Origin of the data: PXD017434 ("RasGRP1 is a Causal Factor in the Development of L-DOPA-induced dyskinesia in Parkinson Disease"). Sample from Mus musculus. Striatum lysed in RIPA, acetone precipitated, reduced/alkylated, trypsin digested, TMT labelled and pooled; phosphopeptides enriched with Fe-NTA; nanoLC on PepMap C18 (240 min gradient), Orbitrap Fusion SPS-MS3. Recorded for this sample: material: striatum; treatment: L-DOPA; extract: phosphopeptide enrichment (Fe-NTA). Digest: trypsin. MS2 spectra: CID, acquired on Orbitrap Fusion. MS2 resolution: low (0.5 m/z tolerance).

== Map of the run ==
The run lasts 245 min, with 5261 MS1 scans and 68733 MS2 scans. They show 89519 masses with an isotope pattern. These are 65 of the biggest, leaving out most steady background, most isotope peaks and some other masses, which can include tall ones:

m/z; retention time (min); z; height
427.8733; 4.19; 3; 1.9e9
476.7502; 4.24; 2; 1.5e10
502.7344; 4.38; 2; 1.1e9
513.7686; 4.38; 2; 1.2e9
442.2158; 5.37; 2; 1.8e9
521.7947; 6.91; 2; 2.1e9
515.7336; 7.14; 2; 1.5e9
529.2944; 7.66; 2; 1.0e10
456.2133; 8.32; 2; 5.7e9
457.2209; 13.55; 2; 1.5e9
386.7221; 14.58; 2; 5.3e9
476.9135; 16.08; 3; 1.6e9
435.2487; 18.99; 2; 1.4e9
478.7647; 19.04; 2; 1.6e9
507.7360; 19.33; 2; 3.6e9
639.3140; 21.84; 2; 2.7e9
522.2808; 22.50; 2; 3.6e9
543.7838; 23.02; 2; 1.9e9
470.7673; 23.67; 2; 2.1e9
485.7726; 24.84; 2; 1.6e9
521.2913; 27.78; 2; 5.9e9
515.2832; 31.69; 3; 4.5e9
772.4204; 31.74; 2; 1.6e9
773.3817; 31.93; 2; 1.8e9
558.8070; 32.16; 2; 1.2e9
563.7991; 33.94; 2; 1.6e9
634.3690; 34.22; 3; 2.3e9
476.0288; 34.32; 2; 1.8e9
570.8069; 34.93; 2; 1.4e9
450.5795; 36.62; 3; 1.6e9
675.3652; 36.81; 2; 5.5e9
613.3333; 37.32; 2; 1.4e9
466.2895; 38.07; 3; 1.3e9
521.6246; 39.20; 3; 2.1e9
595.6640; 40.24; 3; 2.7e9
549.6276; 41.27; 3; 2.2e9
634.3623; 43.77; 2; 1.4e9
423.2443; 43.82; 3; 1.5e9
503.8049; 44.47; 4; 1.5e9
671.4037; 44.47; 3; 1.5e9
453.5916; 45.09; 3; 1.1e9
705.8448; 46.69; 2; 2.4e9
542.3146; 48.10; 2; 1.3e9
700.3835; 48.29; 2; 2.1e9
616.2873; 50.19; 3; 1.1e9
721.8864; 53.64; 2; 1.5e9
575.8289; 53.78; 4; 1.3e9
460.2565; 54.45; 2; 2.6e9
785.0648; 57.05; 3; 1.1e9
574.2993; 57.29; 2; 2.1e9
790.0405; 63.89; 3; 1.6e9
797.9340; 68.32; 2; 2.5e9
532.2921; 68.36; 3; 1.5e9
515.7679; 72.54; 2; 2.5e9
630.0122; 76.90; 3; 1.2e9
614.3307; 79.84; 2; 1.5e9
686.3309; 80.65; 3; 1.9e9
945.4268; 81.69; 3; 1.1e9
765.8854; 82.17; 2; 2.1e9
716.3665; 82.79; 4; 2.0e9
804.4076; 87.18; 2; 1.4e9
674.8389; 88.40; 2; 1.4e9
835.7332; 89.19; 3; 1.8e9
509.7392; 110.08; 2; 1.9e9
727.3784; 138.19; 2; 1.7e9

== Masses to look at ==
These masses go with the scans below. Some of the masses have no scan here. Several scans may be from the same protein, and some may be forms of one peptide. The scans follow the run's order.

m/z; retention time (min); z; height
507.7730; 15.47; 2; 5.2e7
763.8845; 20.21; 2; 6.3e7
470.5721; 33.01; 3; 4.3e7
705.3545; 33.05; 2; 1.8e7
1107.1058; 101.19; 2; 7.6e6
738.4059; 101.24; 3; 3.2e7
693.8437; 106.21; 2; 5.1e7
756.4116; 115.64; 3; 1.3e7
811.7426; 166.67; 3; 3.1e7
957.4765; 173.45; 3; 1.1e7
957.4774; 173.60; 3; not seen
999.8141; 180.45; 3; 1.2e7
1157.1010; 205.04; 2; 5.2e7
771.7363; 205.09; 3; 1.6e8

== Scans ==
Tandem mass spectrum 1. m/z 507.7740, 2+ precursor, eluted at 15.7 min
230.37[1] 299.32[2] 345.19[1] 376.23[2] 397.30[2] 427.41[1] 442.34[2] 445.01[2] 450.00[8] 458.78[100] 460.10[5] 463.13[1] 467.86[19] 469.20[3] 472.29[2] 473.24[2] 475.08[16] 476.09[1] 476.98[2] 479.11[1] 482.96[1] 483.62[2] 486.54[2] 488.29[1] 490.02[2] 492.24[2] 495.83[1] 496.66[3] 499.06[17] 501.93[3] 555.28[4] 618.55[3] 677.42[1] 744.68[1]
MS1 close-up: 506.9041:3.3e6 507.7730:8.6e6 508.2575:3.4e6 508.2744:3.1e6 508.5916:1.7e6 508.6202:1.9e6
Peak identities: nothing assigned
Matches: not identified

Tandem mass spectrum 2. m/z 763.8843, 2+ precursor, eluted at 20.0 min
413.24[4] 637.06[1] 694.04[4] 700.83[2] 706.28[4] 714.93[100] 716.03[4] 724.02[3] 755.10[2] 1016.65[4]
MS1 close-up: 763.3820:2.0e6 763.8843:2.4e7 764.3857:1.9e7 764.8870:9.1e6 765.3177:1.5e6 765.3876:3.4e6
Peak identities: 1016.65 [y6], 413.24 [b2-H3PO4], 714.93 [parent-H3PO4++]
Matches:
1. [TMT6plex]-NS[Phospho]PEK[TMT6plex]EER (prob. 60%)
2. other (prob. 40%)

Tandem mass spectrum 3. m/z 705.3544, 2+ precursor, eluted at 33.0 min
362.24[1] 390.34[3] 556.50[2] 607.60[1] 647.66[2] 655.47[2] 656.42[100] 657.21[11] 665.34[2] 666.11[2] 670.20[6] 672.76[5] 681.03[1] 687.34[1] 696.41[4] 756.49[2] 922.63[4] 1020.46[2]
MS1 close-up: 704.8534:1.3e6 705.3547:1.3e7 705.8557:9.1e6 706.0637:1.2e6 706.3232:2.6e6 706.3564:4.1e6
Peak identities: 390.34 [b1 +[TMT6plex]-C[Carbamidomethyl]], 922.63 [y7-H3PO4], 556.50 [b3-H3PO4], 655.47 [b4-H3PO4], 362.24 [a1], 656.42 [parent-H3PO4++], 696.41 [parent-H2O++]
Matches:
1. [TMT6plex]-C[Carbamidomethyl]PS[Phospho]VSHGK[TMT6plex] (prob. 90%)

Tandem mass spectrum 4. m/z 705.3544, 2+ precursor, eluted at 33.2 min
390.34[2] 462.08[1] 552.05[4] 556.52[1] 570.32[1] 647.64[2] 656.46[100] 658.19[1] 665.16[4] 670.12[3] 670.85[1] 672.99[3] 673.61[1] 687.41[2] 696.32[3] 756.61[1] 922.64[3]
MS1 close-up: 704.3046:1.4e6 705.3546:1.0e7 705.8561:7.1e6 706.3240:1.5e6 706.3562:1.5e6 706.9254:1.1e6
Peak identities: 922.64 [y7-H3PO4], 556.52 [b3-H3PO4], 656.46 [parent-H3PO4++], 696.32 [parent-H2O++]
Matches:
1. [TMT6plex]-C[Carbamidomethyl]PS[Phospho]VSHGK[TMT6plex] (prob. 60%)
2. [TMT6plex]-C[Carbamidomethyl]PSVS[Phospho]HGK[TMT6plex] (prob. 35%)

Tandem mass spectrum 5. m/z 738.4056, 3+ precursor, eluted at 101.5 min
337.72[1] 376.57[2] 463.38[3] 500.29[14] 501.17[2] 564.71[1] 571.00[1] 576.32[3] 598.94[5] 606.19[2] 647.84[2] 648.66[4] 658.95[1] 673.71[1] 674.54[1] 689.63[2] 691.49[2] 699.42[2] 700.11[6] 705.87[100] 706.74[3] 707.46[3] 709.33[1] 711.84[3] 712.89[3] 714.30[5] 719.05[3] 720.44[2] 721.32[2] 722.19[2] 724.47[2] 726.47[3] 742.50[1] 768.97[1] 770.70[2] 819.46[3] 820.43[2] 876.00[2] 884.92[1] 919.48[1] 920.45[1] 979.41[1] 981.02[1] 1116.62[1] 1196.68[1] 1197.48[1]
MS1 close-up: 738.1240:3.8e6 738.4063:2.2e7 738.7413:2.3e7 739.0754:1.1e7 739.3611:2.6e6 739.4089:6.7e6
Peak identities: 463.38 [y2 +SK[TMT6plex]], 576.32 [y3 +L], 500.29 [b5++], 819.46 [b10++], 876.00 [b11++ +L], 1116.62 [y8-H3PO4], 721.32 [y11-H3PO4++], 1196.68 [b7-H3PO4], 648.66 [b8-H3PO4++], 705.87 [parent-H3PO4+++]
Matches:
1. [TMT6plex]-SK[TMT6plex]PLDQS[Phospho]VEDLSK[TMT6plex] (prob. 99%)

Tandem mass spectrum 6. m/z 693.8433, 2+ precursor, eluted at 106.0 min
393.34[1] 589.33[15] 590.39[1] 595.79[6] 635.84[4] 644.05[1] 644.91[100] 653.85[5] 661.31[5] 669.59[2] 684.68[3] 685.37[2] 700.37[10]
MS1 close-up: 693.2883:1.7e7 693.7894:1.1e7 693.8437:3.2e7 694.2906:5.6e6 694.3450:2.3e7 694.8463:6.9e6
Peak identities: 589.33 [y5], 700.37 [b5-H3PO4], 644.91 [parent-H3PO4++], 590.39 [y5 iso1]
Matches:
1. [TMT6plex]-GC[Carbamidomethyl]LAS[Phospho]PVFAR (prob. 60%)
2. other (prob. 40%)

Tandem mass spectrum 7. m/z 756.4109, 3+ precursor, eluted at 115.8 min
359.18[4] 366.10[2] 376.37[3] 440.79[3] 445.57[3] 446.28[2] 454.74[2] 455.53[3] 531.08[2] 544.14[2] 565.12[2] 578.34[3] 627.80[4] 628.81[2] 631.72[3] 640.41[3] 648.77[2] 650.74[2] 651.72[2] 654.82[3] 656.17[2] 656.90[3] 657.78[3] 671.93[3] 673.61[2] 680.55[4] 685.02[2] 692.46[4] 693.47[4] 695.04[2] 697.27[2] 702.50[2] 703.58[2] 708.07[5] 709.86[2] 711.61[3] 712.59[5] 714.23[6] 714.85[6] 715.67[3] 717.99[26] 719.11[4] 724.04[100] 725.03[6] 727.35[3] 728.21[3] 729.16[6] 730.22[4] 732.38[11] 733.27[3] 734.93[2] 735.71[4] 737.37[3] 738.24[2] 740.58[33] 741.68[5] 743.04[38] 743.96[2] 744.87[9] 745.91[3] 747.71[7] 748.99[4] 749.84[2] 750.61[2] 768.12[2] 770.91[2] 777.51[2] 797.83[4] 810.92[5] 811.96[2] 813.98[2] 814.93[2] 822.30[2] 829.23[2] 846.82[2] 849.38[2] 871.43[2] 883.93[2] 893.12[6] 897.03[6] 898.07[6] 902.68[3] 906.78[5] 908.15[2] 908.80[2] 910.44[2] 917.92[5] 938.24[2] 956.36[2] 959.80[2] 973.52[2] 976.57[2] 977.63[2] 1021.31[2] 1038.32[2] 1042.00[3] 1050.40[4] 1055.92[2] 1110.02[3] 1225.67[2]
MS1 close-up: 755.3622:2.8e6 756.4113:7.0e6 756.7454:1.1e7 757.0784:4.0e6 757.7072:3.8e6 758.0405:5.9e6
Peak identities: 359.18 [y3 +PSR], 714.23 [y6 +TSS[Phospho]]
Matches:
1. [TMT6plex]-K[TMT6plex]FSSPPPLAIGTSS[Phospho]PSR (prob. 55%)
2. [TMT6plex]-K[TMT6plex]FSSPPPLAIGTS[Phospho]SPSR (prob. 30%)
3. [TMT6plex]-K[TMT6plex]FSSPPPLAIGT[Phospho]SSPSR (prob. 10%)

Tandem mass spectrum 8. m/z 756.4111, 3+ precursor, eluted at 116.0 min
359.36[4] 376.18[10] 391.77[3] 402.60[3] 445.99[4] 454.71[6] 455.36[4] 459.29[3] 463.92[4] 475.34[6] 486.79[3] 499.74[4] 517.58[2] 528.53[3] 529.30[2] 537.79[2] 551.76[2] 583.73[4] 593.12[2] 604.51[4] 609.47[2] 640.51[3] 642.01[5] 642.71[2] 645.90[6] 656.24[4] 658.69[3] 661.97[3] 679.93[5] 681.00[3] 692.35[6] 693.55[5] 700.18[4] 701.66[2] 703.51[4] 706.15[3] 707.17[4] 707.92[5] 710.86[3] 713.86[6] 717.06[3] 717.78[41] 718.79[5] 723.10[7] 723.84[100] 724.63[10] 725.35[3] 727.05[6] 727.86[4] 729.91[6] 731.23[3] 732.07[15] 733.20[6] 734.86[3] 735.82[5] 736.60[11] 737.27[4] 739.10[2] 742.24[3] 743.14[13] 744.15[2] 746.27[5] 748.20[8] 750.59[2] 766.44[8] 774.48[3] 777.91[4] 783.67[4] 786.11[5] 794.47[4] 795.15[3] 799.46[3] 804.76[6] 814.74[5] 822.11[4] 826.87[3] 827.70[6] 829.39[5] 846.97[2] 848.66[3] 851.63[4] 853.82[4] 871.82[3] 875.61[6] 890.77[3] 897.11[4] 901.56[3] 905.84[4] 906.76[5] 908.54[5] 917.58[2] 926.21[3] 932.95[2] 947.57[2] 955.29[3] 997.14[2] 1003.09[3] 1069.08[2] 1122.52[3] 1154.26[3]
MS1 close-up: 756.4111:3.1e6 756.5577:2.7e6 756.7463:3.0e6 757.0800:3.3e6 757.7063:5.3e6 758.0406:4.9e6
Peak identities: 908.54 [b4]
Matches:
1. [TMT6plex]-K[TMT6plex]FSSPPPLAIGTSS[Phospho]PSR (prob. 60%)
2. [TMT6plex]-K[TMT6plex]FSSPPPLAIGTS[Phospho]SPSR (prob. 15%)
3. [TMT6plex]-K[TMT6plex]FSSPPPLAIGT[Phospho]SSPSR (prob. 5%)
4. other (prob. 20%)

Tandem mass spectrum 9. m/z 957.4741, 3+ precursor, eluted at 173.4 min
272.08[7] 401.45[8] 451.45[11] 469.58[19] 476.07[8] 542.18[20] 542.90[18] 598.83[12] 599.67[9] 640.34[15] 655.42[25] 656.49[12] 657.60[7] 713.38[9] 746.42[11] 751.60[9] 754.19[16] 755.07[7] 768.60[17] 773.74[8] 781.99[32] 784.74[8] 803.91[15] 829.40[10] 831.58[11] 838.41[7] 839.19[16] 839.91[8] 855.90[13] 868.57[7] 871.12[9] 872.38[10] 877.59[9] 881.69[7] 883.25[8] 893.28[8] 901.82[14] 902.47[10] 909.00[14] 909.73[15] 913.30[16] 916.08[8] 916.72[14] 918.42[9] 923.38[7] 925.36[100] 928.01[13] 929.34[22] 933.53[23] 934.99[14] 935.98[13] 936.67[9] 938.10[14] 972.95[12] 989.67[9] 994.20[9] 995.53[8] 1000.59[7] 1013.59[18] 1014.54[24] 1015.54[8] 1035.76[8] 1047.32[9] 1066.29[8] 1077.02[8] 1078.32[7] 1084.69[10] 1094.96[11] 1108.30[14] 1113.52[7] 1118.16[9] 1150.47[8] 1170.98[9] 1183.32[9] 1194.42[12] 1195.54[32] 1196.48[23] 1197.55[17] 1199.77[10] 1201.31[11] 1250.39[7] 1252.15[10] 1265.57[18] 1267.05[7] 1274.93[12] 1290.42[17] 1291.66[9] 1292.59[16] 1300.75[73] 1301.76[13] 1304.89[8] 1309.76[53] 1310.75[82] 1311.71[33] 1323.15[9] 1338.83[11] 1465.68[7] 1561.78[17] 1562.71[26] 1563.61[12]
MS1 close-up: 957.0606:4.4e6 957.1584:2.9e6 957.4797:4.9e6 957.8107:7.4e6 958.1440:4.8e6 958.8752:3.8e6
Peak identities: 542.18 [y5], 829.40 [y8 +GDD], 1013.59 [y10 +PS], 1194.42 [y11 +T[Phospho]], 1265.57 [y12 +A], 1561.78 [y16], 1292.59 [y26++], 655.42 [b5], 1309.76 [b11], 839.19 [b16++], 640.34 [y6-NH3], 995.53 [y10-H2O], 1195.54 [y25-H3PO4++], 936.67 [b8-H2O], 929.34 [b18-H3PO4++ or b17++], 656.49 [b5 iso1]
Matches:
1. [TMT6plex]-GPGDVVSIEILPGAAAT[Phospho]PSGDDAQAPR (prob. 95%)

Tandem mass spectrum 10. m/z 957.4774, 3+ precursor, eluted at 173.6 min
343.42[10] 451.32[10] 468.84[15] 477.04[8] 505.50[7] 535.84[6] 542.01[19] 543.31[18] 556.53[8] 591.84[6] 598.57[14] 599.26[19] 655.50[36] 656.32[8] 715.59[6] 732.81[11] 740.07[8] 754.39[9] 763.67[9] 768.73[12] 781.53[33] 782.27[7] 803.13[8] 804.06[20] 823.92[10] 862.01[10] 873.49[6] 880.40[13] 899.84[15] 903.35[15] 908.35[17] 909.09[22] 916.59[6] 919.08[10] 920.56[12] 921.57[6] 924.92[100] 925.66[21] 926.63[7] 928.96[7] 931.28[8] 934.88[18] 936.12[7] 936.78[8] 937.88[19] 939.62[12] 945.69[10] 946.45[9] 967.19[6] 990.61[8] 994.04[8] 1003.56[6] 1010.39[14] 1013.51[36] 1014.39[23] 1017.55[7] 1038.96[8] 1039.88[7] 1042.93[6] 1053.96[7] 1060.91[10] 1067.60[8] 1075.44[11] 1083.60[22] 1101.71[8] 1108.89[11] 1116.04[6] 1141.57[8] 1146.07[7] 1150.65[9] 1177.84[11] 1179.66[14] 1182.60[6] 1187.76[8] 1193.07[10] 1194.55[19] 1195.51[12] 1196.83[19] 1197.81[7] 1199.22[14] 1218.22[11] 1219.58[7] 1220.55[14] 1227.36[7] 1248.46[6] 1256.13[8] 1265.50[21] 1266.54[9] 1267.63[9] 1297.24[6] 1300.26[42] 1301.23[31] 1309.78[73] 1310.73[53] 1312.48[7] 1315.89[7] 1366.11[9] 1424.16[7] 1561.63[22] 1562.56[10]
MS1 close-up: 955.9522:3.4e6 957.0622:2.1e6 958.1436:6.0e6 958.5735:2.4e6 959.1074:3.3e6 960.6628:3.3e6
Same precursor as scan 9 and at about the same time. Shared peaks include that scan's b11, y10, y11, y12 and y16.
Peak identities: 343.42 [y3 +APR], 916.59 [y9], 1013.51 [y10 +P], 1194.55 [y11 +T[Phospho]], 1265.50 [y12 +A], 1561.63 [y16], 781.53 [y16++], 1108.89 [y22++], 1083.60 [b9], 1196.83 [b10 +I], 1309.78 [b11 +L], 1300.26 [b25++], 1248.46 [y12-NH3], 920.56 [b17-H2O++], 928.96 [b18-H3PO4++], 1116.04 [b22-H3PO4++], 655.50 [b5 or y14-H3PO4++], 732.81 [y15++ or b13++], 754.39 [b6 or y7-H2O], 924.92 [parent-H3PO4+++], 1014.39 [y10 iso1], 1195.51 [y11 iso1], 1197.81 [b10 iso1], 1266.54 [y12 iso1], 1310.73 [b11 iso1], 1562.56 [y16 iso1]
Matches:
1. [TMT6plex]-GPGDVVSIEILPGAAAT[Phospho]PSGDDAQAPR (prob. 99%)

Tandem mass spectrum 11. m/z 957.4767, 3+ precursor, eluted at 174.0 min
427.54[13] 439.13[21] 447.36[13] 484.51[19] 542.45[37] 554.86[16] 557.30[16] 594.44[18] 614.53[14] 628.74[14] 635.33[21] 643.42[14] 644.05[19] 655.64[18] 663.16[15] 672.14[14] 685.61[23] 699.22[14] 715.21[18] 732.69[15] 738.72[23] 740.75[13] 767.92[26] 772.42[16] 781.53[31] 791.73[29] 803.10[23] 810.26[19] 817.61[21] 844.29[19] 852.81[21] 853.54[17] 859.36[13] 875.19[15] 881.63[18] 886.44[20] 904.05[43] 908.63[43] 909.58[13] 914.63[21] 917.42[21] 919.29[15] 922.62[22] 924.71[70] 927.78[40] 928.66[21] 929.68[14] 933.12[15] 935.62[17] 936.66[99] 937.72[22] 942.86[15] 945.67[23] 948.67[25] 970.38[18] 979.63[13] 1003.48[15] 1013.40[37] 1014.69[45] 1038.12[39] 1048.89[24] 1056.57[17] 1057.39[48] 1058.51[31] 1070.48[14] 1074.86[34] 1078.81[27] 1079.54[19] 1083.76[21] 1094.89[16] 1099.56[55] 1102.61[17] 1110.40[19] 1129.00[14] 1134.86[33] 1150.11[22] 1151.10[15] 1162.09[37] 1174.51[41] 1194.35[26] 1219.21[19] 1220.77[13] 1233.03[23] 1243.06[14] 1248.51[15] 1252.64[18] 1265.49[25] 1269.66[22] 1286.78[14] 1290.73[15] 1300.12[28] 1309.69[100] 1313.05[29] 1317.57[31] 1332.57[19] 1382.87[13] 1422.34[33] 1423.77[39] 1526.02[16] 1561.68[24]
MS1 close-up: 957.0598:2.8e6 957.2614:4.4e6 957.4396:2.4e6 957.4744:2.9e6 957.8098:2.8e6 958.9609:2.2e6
The same precursor as scan 10 and at about the same time. The peaks in common include that scan's b11, y10, y11, y12, y16 and y16++.
Peak identities: 542.45 [y5], 1013.40 [y10], 1194.35 [y11 +T[Phospho]], 1265.49 [y12 +A], 1561.68 [y16], 781.53 [y16++], 1309.69 [b11], 767.92 [b14++ +PGA], 772.42 [y7 or y16-H2O++], 1300.12 [b25++ or b26-H3PO4++], 924.71 [parent-H3PO4+++]
Matches:
1. [TMT6plex]-GPGDVVSIEILPGAAAT[Phospho]PSGDDAQAPR (prob. 90%)

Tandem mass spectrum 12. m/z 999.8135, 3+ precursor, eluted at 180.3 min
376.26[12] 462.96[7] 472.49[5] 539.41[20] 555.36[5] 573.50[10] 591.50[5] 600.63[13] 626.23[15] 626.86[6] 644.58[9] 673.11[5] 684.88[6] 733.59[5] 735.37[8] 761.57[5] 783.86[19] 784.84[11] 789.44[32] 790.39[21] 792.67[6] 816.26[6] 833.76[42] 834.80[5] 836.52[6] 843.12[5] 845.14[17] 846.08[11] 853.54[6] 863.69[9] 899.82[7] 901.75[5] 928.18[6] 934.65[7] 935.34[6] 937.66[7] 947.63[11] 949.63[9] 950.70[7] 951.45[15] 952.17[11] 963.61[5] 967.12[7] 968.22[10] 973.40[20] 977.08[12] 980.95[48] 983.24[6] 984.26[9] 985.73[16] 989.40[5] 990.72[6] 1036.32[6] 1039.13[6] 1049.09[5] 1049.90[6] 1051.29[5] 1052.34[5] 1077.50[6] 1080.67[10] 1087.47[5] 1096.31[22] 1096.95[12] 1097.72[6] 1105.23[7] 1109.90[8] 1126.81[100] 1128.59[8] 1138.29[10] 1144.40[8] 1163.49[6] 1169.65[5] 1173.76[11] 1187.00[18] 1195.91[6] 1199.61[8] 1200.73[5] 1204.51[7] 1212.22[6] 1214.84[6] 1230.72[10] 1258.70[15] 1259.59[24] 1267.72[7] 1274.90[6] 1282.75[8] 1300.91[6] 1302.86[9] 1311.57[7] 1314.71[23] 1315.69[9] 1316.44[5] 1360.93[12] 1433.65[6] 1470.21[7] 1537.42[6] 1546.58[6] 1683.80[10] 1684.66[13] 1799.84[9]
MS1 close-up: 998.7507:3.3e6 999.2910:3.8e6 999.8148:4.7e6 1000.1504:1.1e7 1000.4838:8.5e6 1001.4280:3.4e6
Peak identities: 376.26 [y1 +K[TMT6plex]], 539.41 [y2 +Y], 626.23 [y3 +S], 789.44 [y4 +Y], 1199.61 [y8], 600.63 [y8++], 1314.71 [y9 +D], 1683.80 [b13], 1311.57 [b21++], 1169.65 [b9-H3PO4], 783.86 [b12-H2O++], 833.76 [b13-H2O++], 1302.86 [b21-H2O++], 1187.00 [b19++ or y19-H3PO4++], 790.39 [y4 iso1], 1200.73 [y8 iso1], 1315.69 [y9 iso1]
Matches:
1. [TMT6plex]-SLPEES[Phospho]GEETDTVDPVTLYSYK[TMT6plex] (prob. 55%)
2. [TMT6plex]-S[Phospho]LPEESGEETDTVDPVTLYSYK[TMT6plex] (prob. 30%)

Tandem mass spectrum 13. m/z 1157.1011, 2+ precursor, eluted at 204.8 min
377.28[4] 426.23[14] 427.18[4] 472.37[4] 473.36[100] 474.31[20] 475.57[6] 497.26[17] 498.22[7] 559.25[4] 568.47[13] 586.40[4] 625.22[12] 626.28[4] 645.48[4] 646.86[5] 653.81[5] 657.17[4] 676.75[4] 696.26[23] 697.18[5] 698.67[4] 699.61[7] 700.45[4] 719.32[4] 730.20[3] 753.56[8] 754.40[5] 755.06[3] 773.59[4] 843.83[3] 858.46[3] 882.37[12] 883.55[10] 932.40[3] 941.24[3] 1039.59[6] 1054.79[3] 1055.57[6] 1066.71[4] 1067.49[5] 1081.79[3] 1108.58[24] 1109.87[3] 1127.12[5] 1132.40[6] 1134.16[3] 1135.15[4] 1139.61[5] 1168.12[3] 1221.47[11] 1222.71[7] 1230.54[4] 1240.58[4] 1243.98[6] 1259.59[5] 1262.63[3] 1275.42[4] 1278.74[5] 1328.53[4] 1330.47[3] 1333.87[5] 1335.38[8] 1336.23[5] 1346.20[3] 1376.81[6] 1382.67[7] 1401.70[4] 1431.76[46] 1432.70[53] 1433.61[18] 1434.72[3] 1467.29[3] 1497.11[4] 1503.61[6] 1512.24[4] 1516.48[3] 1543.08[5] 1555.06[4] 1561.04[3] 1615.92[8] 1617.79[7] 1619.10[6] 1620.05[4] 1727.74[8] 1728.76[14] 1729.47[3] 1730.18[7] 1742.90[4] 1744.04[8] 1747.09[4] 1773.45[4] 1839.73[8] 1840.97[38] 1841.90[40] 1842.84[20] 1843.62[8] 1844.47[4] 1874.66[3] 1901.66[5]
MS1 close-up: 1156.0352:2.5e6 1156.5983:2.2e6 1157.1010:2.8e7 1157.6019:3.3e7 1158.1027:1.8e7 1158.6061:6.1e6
Peak identities: 473.36 [y2 +PK[TMT6plex]], 586.40 [y3 +L], 699.61 [y4 +L], 1054.79 [y7 +PEE], 1221.47 [y8 +S[Phospho]], 1431.76 [y10 +PL], 1617.79 [y12 +GE], 426.23 [b5], 497.26 [b6 +A], 625.22 [b8 +AG], 696.26 [b9 +A], 753.56 [b10 +G], 882.37 [b11 +E], 1259.59 [b14 +PLS[Phospho]], 1727.74 [b18], 1840.97 [b19 +L], 1333.87 [y10-H3PO4], 1728.76 [y14-NH3], 1742.90 [b19-H3PO4], 568.47 [b7 or y3-H2O], 1108.58 [parent-H3PO4++], 427.18 [b5 iso1], 474.31 [y2 iso1], 498.22 [b6 iso1], 626.28 [b8 iso1], 697.18 [b9 iso1], 700.45 [y4 iso1], 754.40 [b10 iso1], 1841.90 [b19 iso1]
Matches:
1. [Acetyl]-AAAVAAAGAGEPLS[Phospho]PEELLPK[TMT6plex] (prob. 99%)

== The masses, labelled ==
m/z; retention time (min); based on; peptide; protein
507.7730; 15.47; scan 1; unknown; -
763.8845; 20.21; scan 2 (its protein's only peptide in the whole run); [TMT6plex]-NS[Phospho]PEK[TMT6plex]EER (uncertain); Efr3b, if the peptide is right (rests on one peptide)
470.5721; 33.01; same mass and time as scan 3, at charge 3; [TMT6plex]-C[Carbamidomethyl]PS[Phospho]VSHGK[TMT6plex]; Rgs9
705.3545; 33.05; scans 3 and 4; [TMT6plex]-C[Carbamidomethyl]PS[Phospho]VSHGK[TMT6plex]; Rgs9
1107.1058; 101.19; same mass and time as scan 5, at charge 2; [TMT6plex]-SK[TMT6plex]PLDQS[Phospho]VEDLSK[TMT6plex]; Fmnl1
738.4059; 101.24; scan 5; [TMT6plex]-SK[TMT6plex]PLDQS[Phospho]VEDLSK[TMT6plex]; Fmnl1
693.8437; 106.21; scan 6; [TMT6plex]-GC[Carbamidomethyl]LAS[Phospho]PVFAR (uncertain); Rgs9, if the peptide is right
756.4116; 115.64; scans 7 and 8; [TMT6plex]-K[TMT6plex]FSSPPPLAIGTSS[Phospho]PSR (site uncertain); Rasgrf1
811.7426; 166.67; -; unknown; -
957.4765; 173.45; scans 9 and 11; [TMT6plex]-GPGDVVSIEILPGAAAT[Phospho]PSGDDAQAPR; Fmnl1
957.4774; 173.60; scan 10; [TMT6plex]-GPGDVVSIEILPGAAAT[Phospho]PSGDDAQAPR; Fmnl1
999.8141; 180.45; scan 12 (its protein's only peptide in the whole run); [TMT6plex]-SLPEES[Phospho]GEETDTVDPVTLYSYK[TMT6plex] (site uncertain); Itih2 (rests on one peptide)
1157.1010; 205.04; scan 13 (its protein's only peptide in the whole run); [Acetyl]-AAAVAAAGAGEPLS[Phospho]PEELLPK[TMT6plex]; Tomm22 (rests on one peptide)
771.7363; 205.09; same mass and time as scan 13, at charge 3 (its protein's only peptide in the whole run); [Acetyl]-AAAVAAAGAGEPLS[Phospho]PEELLPK[TMT6plex]; Tomm22 (rests on one peptide)

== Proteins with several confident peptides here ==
- Scans 5, 9, 10 and 11: 2 peptides of Formin-like protein 1 (Fmnl1, Q9JL26). These scans cover residues 178-190 and 493-519 of its 1094 residues.